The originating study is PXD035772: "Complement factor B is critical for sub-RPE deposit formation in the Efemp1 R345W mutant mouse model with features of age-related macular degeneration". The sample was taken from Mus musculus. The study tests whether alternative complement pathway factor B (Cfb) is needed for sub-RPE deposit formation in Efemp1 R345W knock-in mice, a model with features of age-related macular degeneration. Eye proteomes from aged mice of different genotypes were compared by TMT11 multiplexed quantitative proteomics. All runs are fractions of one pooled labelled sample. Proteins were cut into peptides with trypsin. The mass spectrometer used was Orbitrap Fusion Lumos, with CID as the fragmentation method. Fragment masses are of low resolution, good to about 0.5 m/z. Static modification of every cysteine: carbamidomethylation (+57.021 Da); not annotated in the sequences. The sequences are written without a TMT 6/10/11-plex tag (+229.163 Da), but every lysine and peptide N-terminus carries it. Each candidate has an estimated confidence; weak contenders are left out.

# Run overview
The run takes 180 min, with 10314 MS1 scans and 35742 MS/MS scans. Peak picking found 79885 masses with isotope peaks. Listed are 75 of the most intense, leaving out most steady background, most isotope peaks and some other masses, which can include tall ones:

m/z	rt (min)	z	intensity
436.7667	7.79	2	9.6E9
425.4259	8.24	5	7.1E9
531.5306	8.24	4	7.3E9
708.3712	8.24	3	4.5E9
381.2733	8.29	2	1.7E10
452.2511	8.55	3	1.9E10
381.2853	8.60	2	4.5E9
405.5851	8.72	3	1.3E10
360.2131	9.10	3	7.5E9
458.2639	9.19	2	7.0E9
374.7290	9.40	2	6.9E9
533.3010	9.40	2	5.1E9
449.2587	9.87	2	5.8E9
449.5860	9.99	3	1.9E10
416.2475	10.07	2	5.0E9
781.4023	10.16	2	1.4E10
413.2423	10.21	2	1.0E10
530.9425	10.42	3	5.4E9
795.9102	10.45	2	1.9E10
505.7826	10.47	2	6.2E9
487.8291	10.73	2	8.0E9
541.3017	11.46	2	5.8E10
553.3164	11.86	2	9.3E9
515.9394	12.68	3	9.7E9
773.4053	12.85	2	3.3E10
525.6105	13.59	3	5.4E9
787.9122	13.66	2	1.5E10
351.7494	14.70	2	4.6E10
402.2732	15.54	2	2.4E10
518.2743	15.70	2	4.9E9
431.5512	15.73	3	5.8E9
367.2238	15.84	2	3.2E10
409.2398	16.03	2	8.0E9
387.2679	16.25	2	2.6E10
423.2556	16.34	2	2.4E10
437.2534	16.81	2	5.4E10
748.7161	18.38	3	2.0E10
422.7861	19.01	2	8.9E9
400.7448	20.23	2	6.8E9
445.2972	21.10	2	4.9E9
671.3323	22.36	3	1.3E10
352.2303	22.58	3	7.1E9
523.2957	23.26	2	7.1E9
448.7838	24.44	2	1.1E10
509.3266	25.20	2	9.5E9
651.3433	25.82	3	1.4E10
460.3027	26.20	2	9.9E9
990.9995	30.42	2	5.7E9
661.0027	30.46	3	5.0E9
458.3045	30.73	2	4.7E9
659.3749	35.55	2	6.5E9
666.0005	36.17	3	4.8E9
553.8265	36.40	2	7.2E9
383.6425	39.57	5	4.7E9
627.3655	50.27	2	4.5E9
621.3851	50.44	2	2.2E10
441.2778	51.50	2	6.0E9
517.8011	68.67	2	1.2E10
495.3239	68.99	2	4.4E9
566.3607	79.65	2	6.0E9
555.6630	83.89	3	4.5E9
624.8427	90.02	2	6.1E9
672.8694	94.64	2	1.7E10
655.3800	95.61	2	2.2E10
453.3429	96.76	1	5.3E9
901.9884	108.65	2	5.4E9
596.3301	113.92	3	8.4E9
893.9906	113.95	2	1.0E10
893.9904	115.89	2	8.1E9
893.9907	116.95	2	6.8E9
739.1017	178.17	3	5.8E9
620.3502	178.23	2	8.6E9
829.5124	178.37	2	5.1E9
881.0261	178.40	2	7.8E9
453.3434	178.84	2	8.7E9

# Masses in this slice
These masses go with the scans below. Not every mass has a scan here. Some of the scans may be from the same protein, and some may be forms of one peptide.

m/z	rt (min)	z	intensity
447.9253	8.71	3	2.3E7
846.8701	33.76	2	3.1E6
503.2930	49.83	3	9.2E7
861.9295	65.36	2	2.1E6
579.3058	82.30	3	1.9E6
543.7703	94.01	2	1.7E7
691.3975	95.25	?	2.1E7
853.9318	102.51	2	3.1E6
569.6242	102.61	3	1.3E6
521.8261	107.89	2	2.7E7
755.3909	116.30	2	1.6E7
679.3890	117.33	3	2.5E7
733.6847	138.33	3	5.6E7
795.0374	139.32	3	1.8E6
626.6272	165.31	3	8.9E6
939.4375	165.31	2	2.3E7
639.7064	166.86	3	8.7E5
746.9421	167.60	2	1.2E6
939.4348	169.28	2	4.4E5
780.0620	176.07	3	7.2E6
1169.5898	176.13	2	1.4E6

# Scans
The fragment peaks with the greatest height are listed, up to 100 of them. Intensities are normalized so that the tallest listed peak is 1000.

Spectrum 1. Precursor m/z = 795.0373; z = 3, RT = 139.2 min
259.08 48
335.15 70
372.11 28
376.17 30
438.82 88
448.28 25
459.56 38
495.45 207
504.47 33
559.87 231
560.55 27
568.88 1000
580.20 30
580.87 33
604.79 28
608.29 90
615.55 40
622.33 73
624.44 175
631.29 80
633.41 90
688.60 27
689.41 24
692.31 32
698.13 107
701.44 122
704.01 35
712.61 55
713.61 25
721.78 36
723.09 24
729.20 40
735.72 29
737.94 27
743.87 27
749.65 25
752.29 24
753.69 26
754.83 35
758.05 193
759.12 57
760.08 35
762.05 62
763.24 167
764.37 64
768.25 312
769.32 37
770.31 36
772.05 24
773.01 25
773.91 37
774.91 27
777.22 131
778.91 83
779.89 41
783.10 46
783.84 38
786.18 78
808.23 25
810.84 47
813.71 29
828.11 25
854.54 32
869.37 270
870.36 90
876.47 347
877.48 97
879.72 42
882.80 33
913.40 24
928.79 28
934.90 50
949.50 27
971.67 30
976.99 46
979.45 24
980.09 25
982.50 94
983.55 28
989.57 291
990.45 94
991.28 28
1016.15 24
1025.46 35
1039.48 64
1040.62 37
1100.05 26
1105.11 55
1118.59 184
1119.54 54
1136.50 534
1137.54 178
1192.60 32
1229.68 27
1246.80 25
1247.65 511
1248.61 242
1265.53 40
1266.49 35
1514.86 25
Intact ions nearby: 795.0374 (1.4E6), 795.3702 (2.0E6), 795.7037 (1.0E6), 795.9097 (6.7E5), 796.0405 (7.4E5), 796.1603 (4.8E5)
Peak identities: y2 = 335.15, y3 = 448.28, y4 = 608.29, y5 = 768.25, y6 = 869.37, y7 = 982.50, y8 = 1039.48, y9 = 1136.50, y9++ = 568.88, y10 = 1265.53, y10++ = 633.41, y11++ = 698.13, b4 = 763.24, b5 = 876.47, b5++ = 438.82, b6 = 989.57, b6++ = 495.45, b7 = 1118.59, b8 = 1247.65, b10++ = 701.44, b11 = 1514.86, b11++ = 758.05, b16++ = 1105.11, y9-H2O++ or b7++ = 559.87, b8++ or y10-H2O++ = 624.44, b4 isotope = 764.37, y5 isotope = 769.32, y6 isotope = 870.36, b5 isotope = 877.48, y7 isotope = 983.55, b6 isotope = 990.45, y8 isotope = 1040.62, y9 isotope = 1137.54, b8 isotope = 1248.61, y10 isotope = 1266.49
Candidates, best first:
1. QM(ox)EELIEEPGLTCCICR 99%
Source protein: E3 ubiquitin-protein ligase UBR4 (Ubr4, A2AN08)

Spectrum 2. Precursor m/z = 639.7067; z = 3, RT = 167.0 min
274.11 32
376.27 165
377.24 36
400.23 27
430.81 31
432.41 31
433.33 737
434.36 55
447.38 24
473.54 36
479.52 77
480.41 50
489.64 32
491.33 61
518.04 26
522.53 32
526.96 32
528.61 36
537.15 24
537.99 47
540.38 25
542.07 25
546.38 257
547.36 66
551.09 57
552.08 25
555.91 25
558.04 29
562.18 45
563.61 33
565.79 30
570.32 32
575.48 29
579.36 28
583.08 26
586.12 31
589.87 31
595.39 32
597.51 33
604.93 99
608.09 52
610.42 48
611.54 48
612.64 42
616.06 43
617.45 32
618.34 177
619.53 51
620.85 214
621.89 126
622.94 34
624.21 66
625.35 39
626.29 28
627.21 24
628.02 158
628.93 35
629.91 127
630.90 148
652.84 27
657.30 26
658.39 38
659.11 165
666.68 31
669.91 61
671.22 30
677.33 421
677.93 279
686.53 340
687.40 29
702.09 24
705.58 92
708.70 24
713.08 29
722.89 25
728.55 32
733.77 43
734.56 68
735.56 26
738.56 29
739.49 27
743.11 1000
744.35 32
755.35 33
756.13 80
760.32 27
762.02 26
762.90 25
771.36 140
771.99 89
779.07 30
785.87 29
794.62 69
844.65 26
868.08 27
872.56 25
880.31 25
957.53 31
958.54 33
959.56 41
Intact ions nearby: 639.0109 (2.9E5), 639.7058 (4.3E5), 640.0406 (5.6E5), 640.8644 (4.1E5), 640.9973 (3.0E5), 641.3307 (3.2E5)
Peak identities: y1 = 376.27, y2 = 433.33, y3 = 546.38, y10++ = 630.90, b5 = 728.55, b10++ = 629.91, b11++ = 686.53, b12++ = 743.11, b13++ = 771.36, b10-H2O++ = 620.85, b11-H2O++ = 677.33, y1 isotope = 377.24, y2 isotope = 434.36, y3 isotope = 547.36
Candidates, best first:
1. SLNIADQEGTLLGK 99%
Source protein: SURP and G-patch domain-containing protein 2 (Sugp2, Q8CH09)

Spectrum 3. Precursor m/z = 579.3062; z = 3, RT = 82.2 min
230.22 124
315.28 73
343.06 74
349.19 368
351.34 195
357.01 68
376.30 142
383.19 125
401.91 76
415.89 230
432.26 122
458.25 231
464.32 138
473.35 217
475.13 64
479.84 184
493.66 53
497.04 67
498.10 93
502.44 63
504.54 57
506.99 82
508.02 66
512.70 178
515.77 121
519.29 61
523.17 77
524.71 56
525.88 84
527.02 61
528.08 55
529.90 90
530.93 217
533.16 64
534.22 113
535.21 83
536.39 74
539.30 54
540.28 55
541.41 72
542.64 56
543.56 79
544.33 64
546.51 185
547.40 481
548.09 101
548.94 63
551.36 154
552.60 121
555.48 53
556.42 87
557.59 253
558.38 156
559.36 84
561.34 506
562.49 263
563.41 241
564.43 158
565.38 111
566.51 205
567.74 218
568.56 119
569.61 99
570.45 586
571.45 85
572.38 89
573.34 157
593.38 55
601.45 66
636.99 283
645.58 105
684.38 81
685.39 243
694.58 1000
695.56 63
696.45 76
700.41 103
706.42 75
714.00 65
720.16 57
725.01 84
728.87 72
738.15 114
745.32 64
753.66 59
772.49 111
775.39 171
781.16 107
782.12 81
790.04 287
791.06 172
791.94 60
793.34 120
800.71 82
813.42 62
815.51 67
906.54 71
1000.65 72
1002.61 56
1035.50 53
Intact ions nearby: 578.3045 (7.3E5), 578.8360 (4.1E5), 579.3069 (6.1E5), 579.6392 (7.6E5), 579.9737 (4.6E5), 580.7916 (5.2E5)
Peak identities: y3 = 349.19, y4 = 464.32, y5 = 593.38, y6 = 706.42, y7 = 793.34, y8 = 906.54, y9 = 1035.50, b4++ = 351.34, b5++ = 415.89, b7++ = 515.77, b8++ = 572.38, b9++ = 636.99, b10++ = 694.58, b11++ = 738.15, b4-NH3 = 684.38, b5-NH3 = 813.42, a1 = 315.28
Candidates, best first:
1. ISRDELSLEDSSR 99%
Source protein: Stromal interaction molecule 2 (Stim2, P83093)

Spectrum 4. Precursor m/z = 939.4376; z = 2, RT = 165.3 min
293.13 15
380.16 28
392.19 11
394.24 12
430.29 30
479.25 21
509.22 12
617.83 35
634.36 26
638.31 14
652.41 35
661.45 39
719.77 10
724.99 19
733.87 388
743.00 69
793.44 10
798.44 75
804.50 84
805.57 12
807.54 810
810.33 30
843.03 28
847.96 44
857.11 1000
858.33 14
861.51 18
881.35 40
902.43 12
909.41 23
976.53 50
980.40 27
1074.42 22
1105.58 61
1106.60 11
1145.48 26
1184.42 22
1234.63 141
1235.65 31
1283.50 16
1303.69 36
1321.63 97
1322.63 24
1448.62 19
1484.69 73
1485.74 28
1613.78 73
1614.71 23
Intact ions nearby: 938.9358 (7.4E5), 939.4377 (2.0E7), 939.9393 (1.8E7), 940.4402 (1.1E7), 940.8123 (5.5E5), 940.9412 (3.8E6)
Peak identities: y3 = 394.24, y9 = 1074.42, y10 = 1145.48, b2 = 430.29, b4 = 634.36, b6 = 804.50, b7 = 861.51, b8 = 976.53, b9 = 1105.58, b10 = 1234.63, b11 = 1321.63, b12 = 1484.69, b13 = 1613.78, b11-H2O = 1303.69, b6 isotope = 805.57, b9 isotope = 1106.60, b10 isotope = 1235.65, b11 isotope = 1322.63, b12 isotope = 1485.74, b13 isotope = 1614.71
Candidates, best first:
1. TVGM(ox)VAGDEESYEVF 99%
Source protein: Creatine kinase S-type, mitochondrial (Ckmt2, Q6P8J7)

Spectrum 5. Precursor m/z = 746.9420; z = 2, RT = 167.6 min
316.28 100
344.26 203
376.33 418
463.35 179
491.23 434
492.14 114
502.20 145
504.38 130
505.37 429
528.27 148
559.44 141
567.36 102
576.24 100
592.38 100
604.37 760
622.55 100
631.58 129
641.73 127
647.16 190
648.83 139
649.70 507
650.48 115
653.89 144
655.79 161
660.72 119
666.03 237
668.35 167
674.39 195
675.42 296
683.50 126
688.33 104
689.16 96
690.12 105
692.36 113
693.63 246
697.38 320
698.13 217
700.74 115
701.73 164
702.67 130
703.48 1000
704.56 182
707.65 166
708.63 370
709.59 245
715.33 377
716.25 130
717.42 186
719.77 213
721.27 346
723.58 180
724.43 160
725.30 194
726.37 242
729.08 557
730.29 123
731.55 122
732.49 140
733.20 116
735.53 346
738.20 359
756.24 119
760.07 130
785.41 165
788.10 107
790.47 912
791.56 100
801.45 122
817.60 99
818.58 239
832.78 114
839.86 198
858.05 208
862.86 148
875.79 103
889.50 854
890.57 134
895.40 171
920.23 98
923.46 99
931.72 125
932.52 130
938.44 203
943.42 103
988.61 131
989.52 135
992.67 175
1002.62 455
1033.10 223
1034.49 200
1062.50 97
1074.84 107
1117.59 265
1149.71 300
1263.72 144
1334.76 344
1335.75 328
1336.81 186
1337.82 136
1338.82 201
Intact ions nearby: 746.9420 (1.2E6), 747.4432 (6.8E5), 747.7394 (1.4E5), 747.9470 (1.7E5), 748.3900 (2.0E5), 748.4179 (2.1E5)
Peak identities: y1 = 376.33, y2 = 505.37, y4 = 703.48, y5 = 818.58, y6 = 889.50, y7 = 1002.62, y8 = 1149.71, b1 = 344.26, b2 = 491.23, b4 = 675.42, b5 = 790.47, b7 = 988.61, b8 = 1117.59, y5-NH3 = 801.45, a1 = 316.28, a2 = 463.35, y3 or b3 = 604.37, parent-H2O++ = 738.20, b2 isotope = 492.14, y4 isotope = 704.56, b5 isotope = 791.56, y6 isotope = 890.57
Candidates, best first:
1. NFIADVVEK 99%
Source protein: Serine protease HTRA1 (Htra1, Q9R118) (or a close relative)

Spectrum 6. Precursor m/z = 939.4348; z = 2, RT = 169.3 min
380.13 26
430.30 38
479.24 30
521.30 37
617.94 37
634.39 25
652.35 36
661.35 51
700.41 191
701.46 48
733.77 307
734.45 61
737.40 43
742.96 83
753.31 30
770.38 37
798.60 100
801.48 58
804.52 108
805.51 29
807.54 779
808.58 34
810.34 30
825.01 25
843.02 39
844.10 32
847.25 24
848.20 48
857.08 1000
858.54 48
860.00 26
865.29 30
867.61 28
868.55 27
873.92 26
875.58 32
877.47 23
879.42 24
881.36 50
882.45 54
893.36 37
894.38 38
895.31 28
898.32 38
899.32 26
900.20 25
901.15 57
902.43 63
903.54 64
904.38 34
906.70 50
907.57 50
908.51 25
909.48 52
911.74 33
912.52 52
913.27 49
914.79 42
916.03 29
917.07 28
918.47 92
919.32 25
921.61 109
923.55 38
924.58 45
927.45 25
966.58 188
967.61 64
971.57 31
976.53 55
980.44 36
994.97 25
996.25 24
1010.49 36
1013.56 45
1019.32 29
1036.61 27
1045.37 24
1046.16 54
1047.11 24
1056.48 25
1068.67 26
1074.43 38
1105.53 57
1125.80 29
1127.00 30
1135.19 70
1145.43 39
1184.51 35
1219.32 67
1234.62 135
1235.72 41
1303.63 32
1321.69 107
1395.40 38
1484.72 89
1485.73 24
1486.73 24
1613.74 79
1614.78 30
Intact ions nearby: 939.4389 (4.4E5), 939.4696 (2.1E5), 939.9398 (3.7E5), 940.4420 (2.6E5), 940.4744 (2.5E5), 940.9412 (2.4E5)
Same precursor as scan 4, but 4 min later. The peaks in common include scan 4's b8, b9, b10, b11, b12, b13, y9 and y10.
Peak identities: y7 = 902.43, y9 = 1074.43, y10 = 1145.43, b2 = 430.30, b4 = 634.39, b6 = 804.52, b8 = 976.53, b9 = 1105.53, b10 = 1234.62, b11 = 1321.69, b12 = 1484.72, b13 = 1613.74, y9-H2O = 1056.48, b11-H2O = 1303.63, b6 isotope = 805.51, b10 isotope = 1235.72, b12 isotope = 1485.73, b13 isotope = 1614.78
Candidates, best first:
1. TVGM(ox)VAGDEESYEVF 90%
Source protein: Creatine kinase S-type, mitochondrial (Ckmt2, Q6P8J7)

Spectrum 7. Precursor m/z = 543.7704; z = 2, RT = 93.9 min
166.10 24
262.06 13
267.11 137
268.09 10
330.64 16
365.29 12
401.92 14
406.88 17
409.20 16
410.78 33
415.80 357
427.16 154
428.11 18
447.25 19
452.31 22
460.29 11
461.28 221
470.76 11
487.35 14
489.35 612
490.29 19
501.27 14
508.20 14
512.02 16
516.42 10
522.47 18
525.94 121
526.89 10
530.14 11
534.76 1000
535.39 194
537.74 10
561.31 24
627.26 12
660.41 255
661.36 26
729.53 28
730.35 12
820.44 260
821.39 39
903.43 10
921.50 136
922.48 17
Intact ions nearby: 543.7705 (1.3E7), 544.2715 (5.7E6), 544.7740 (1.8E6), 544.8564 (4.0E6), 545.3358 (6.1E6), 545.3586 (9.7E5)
Peak identities: y1 = 166.10, y2 = 267.11, y3 = 427.16, b3 = 561.31, b4 = 660.41, b5 = 820.44, b6 = 921.50, parent-H2O++ = 534.76, y3 isotope = 428.11, b4 isotope = 661.36, b5 isotope = 821.39, b6 isotope = 922.48
Candidates, best first:
1. TETVCTF 98%
Source protein: Fatty acid-binding protein 5 (Fabp5, Q05816)

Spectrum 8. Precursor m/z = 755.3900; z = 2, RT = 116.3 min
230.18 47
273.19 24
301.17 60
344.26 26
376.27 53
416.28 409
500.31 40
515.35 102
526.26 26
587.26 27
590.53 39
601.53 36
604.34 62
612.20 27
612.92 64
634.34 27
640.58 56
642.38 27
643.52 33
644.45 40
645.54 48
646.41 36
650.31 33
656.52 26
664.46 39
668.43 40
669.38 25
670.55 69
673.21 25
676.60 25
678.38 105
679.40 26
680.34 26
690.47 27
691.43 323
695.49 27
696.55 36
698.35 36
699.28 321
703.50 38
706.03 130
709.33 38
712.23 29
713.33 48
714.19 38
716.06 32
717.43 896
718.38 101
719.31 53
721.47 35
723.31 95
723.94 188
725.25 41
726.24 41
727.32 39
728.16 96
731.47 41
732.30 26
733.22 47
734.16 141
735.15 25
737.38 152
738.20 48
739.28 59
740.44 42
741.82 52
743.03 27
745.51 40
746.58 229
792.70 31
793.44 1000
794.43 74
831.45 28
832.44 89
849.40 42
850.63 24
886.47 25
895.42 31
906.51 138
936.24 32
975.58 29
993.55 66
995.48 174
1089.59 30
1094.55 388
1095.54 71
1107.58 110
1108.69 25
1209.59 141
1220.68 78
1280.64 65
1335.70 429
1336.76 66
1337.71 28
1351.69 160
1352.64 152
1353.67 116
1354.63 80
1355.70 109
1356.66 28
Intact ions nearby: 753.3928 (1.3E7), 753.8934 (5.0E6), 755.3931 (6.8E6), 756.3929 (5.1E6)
Peak identities: y5 = 604.34, y6 = 717.43, y7 = 832.44, y8 = 995.48, y9 = 1094.55, y10 = 1209.59, b1 = 301.17, b2 = 416.28, b3 = 515.35, b4 = 678.38, b5 = 793.44, b6 = 906.51, b7 = 993.55, b8 = 1107.58, b9 = 1220.68, b10 = 1335.70, y4-NH3 = 500.31, y5-NH3 = 587.26, b7-H2O = 975.58, b8-H2O = 1089.59, a4 = 650.31, parent-H2O++ = 746.58, b4 isotope = 679.40, y6 isotope = 718.38, b5 isotope = 794.43, y9 isotope = 1095.54, b8 isotope = 1108.69, b10 isotope = 1336.76
Candidates, best first:
1. ADVYDISNIDR 99%
Source protein: Creatine kinase S-type, mitochondrial (Ckmt2, Q6P8J7)

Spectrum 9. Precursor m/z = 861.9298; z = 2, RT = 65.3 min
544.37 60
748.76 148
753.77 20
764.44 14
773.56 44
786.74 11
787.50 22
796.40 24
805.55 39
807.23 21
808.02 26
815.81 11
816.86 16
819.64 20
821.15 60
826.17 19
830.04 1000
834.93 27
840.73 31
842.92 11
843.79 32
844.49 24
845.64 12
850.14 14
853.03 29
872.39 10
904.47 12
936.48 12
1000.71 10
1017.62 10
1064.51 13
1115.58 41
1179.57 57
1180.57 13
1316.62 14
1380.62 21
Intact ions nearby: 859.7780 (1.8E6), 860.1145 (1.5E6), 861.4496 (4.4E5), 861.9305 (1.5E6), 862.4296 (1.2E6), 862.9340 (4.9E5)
Peak identities: y4 = 544.37, y6 = 787.50, y11 = 1380.62, b6 = 936.48, b7 = 1064.51, b8 = 1179.57, b11++ = 796.40, parent-H2O++ = 853.03, b8 isotope = 1180.57
Candidates, best first:
1. LSEM(ox)TEQDQQRL 90%
Source protein: Creatine kinase S-type, mitochondrial (Ckmt2, Q6P8J7)

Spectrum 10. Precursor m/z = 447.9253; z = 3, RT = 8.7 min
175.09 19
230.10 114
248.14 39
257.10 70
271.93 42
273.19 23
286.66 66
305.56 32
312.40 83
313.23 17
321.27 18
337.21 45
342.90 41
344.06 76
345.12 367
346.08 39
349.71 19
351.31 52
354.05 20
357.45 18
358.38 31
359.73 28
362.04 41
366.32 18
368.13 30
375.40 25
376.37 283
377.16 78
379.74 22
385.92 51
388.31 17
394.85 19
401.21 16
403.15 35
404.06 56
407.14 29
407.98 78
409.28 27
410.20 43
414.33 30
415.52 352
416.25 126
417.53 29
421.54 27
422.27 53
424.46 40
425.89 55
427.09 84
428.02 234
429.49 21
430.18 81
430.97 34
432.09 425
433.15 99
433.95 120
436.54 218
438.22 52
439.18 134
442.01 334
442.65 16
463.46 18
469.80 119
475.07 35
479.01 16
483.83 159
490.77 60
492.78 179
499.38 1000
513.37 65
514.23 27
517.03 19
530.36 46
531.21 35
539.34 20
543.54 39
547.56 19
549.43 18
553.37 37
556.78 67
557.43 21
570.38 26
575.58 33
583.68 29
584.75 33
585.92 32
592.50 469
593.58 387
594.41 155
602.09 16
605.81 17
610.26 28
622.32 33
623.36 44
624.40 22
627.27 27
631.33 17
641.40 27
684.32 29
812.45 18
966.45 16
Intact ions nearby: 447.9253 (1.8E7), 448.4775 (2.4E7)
Peak identities: y1 = 376.37, y2 = 513.37, y3 = 641.40, y6++ = 499.38, b1 = 345.12, b2 = 416.25, b5++ = 415.52, b6++ = 483.83, parent-H2O+++ = 442.01, y2 isotope = 514.23
Candidates, best first:
1. DAREQHK 99%
Source protein: Creatine kinase S-type, mitochondrial (Ckmt2, Q6P8J7)

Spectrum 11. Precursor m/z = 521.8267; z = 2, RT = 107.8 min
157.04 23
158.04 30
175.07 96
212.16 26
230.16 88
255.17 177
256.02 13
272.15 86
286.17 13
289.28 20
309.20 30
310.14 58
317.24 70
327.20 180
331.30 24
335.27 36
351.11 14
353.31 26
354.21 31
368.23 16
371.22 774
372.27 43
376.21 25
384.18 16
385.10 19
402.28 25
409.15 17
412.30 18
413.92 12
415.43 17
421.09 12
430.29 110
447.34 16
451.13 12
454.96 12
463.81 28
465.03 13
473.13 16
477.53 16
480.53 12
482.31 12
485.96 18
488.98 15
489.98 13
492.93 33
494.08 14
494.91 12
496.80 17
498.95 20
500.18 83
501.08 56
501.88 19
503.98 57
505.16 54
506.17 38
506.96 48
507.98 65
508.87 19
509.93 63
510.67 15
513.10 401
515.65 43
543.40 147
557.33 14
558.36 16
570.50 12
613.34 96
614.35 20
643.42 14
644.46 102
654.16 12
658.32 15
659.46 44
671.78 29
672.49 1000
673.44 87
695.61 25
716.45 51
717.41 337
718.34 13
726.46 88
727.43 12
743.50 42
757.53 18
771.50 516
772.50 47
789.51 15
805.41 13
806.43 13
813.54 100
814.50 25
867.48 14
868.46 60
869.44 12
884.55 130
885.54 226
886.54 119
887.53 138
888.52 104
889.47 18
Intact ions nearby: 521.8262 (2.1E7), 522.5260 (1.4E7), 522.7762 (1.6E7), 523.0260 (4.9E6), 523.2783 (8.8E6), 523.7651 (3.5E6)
Peak identities: y1 = 175.07, y2 = 272.15, y3 = 371.22, y4 = 500.18, y5 = 613.34, y6 = 726.46, b1 = 317.24, b2 = 430.29, b3 = 543.40, b4 = 672.49, b5 = 771.50, b6 = 868.46, y1-H2O = 157.04, y1-NH3 = 158.04, y2-NH3 = 255.17, y3-H2O = 353.31, y3-NH3 = 354.21, a1 = 289.28, a2 = 402.28, a4 = 644.46, a5 = 743.50, parent-H2O++ = 513.10, y3 isotope = 372.27, y5 isotope = 614.35, b4 isotope = 673.44, y6 isotope = 727.43, b5 isotope = 772.50, b6 isotope = 869.44
Candidates, best first:
1. SLLEVPR 99%
Source protein: Pleckstrin homology domain-containing family A member 7 (Plekha7, Q3UIL6)

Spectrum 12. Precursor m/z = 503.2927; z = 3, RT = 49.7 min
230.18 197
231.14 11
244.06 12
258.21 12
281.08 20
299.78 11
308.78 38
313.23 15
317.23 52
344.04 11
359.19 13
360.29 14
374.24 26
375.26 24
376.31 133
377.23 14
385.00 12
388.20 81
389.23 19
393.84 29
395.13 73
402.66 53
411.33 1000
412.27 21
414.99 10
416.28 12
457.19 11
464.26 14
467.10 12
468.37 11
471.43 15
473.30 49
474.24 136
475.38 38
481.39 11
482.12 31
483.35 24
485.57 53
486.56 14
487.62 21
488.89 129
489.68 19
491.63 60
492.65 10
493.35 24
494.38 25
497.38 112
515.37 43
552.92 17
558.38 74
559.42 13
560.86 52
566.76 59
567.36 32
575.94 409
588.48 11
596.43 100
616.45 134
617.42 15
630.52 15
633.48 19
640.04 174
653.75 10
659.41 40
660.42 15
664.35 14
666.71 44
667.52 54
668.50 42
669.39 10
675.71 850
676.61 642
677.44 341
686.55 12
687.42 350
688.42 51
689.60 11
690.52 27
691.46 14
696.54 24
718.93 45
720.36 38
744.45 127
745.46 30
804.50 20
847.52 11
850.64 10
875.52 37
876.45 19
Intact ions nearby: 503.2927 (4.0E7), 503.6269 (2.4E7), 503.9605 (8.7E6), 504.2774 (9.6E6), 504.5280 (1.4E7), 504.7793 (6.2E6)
Peak identities: y1 = 376.31, y5++ = 411.33, y8++ = 560.86, y9++ = 596.43, b1 = 317.23, b2 = 388.20, b4 = 558.38, b5 = 687.42, b6 = 744.45, b7 = 875.52, b8++ = 488.89, y2-NH3 = 515.37, y3-NH3 = 616.45, a3 = 473.30, parent-H2O+++ = 497.38, y1 isotope = 377.23, b2 isotope = 389.23, b4 isotope = 559.42, y3-NH3 isotope = 617.42, b5 isotope = 688.42, b6 isotope = 745.46, b7 isotope = 876.45
Candidates, best first:
1. SAIGEGMTRK 99%
Source protein: V-type proton ATPase subunit B, brain isoform (Atp6v1b2, P62814) (or a close relative)

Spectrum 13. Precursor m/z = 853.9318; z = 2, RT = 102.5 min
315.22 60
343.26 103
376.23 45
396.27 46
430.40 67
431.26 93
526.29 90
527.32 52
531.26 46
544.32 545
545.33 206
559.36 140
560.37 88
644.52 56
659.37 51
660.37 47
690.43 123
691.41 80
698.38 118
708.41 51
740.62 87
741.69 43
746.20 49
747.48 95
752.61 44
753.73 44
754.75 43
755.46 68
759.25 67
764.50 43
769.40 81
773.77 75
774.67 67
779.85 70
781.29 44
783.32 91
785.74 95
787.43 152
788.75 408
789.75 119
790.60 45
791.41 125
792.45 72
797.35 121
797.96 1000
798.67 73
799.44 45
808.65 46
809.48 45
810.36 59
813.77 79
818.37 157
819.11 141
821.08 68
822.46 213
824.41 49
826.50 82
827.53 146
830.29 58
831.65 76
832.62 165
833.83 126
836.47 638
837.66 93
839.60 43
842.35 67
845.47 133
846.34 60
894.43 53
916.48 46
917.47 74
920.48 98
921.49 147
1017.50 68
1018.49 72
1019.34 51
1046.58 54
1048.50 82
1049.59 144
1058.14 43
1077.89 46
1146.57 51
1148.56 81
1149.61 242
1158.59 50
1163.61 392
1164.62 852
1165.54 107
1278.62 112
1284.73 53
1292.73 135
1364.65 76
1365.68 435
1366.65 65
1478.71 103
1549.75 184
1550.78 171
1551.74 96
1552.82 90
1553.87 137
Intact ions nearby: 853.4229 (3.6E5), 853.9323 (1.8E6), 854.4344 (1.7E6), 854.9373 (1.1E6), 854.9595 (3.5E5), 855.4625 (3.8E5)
Against scan 9, the neutral mass is about 16.00 Da lighter. Shared peaks include scan 9's y4 and y6. Shifted by that mass, divided by the ion's charge: scan 9's b6 to 920.48, b7 to 1048.50, b8 to 1163.61, b11++ to 788.75, y11 to 1364.65.
Peak identities: y4 = 544.32, y5 = 659.37, y6 = 787.43, y7 = 916.48, y8 = 1017.50, y9 = 1148.56, y11 = 1364.65, b1 = 343.26, b2 = 430.40, b3 = 559.36, b4 = 690.43, b5 = 791.41, b6 = 920.48, b7 = 1048.50, b8 = 1163.61, b11++ = 788.75, y4-H2O = 526.29, y6-H2O = 769.40, b8-NH3 = 1146.57, a1 = 315.22, a3 = 531.26, y4 isotope = 545.33, b5 isotope = 792.45
Candidates, best first:
1. LSEMTEQDQQRL 99%
Source protein: Creatine kinase S-type, mitochondrial (Ckmt2, Q6P8J7)

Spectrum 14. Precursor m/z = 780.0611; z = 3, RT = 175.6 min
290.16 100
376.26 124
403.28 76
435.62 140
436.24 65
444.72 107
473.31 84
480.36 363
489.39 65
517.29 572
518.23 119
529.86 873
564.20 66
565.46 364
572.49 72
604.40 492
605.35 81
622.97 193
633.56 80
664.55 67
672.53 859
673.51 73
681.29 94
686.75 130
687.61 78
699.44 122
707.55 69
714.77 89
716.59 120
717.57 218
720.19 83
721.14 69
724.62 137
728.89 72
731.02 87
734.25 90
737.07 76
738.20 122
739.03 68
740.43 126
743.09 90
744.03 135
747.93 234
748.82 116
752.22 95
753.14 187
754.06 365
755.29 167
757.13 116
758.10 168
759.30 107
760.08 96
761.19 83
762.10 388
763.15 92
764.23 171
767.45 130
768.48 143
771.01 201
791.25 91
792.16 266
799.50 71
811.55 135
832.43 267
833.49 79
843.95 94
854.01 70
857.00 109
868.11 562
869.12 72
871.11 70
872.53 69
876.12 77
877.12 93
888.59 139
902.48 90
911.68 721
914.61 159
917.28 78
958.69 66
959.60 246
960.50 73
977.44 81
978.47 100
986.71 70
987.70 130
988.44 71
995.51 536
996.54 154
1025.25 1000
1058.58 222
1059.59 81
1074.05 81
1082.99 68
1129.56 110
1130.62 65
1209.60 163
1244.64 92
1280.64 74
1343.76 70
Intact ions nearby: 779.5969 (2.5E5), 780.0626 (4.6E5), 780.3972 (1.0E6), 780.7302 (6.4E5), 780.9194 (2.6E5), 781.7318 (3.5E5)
Relative to scan 8, this peptide measures about 828.40 Da heavier. Recurring here: that scan's y5, y7, y8 and y10. Shifted by that mass: that scan's b1 to 1129.56 (b11 here), b2 to 1244.64 (b12 here), b3 to 1343.76 (b13 here).
Peak identities: y2 = 290.16, y3 = 403.28, y4 = 517.29, y5 = 604.40, y7 = 832.43, y8 = 995.51, y10 = 1209.60, y11 = 1280.64, b8 = 888.59, b9++ = 480.36, b10 = 1058.58, b10++ = 529.86, b11 = 1129.56, b11++ = 565.46, b12 = 1244.64, b12++ = 622.97, b13 = 1343.76, b13++ = 672.53, b14++ = 754.06, b15++ = 811.55, b16++ = 868.11, b17++ = 911.68, b19++ = 1025.25, y6-H2O = 699.44, y8-NH3 = 978.47, b7-H2O = 799.50, b17-H2O++ = 902.48, b9 or b18-H2O++ = 959.60, y4 isotope = 518.23, y7 isotope = 833.49, y8 isotope = 996.54, b10 isotope = 1059.59, b11 isotope = 1130.62
Candidates, best first:
1. GTGGVDTAAVADVYDISNIDR 99%
Source protein: Creatine kinase S-type, mitochondrial (Ckmt2, Q6P8J7)

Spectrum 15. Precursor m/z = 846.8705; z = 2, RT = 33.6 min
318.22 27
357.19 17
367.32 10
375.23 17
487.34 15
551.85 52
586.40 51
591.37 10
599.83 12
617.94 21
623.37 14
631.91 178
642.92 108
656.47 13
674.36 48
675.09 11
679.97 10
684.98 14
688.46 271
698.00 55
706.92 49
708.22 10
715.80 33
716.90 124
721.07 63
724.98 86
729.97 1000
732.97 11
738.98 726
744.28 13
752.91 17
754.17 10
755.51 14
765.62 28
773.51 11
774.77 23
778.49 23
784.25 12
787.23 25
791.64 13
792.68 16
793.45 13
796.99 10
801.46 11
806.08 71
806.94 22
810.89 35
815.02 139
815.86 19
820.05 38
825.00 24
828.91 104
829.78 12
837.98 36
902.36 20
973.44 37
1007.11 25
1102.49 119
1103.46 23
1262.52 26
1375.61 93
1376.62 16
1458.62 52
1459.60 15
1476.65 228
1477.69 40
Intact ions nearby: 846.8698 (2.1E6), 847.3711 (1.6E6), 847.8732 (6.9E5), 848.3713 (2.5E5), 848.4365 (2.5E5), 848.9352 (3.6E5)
Peak identities: y3 = 318.22, b5 = 902.36, b6 = 973.44, b7 = 1102.49, b7++ = 551.85, b8 = 1262.52, b8++ = 631.91, b9 = 1375.61, b9++ = 688.46, b10 = 1476.65, b10++ = 738.98, b10-H2O = 1458.62, b10-H2O++ = 729.97, parent-H2O++ = 837.98, b7 isotope = 1103.46, b9 isotope = 1376.62, b10 isotope = 1477.69
Candidates, best first:
1. HNNCM(ox)AECLTPT 99%
Source protein: Creatine kinase S-type, mitochondrial (Ckmt2, Q6P8J7)

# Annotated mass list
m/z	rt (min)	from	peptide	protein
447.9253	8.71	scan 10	DAREQHK	Ckmt2
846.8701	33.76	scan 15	HNNCM(ox)AECLTPT	Ckmt2
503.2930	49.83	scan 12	SAIGEGMTRK	Atp6v1b2 (or a close relative)
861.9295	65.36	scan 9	LSEM(ox)TEQDQQRL	Ckmt2
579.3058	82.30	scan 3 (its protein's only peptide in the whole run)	ISRDELSLEDSSR	Stim2 (rests on one peptide)
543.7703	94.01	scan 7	TETVCTF	Fabp5
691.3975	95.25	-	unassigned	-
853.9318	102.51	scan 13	LSEMTEQDQQRL	Ckmt2
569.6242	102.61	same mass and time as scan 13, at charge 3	LSEMTEQDQQRL	Ckmt2
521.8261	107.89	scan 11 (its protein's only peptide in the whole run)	SLLEVPR	Plekha7 (rests on one peptide)
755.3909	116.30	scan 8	ADVYDISNIDR	Ckmt2
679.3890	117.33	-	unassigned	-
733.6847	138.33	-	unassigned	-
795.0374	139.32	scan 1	QM(ox)EELIEEPGLTCCICR	Ubr4
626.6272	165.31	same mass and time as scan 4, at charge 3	TVGM(ox)VAGDEESYEVF	Ckmt2
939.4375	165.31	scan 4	TVGM(ox)VAGDEESYEVF	Ckmt2
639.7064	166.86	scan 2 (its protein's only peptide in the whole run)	SLNIADQEGTLLGK	Sugp2 (rests on one peptide)
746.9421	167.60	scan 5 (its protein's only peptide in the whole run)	NFIADVVEK	Htra1 (or a close relative) (rests on one peptide)
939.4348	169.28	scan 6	TVGM(ox)VAGDEESYEVF	Ckmt2
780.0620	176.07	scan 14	GTGGVDTAAVADVYDISNIDR	Ckmt2
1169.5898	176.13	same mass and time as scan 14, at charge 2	GTGGVDTAAVADVYDISNIDR	Ckmt2

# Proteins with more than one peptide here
- Scans 4, 6, 8, 9, 10, 13, 14 and 15: 6 peptides of Creatine kinase S-type, mitochondrial (Ckmt2, Q6P8J7). These scans cover residues 40-46, 60-71, 105-119, 210-221 and 355-375 of its 419 residues.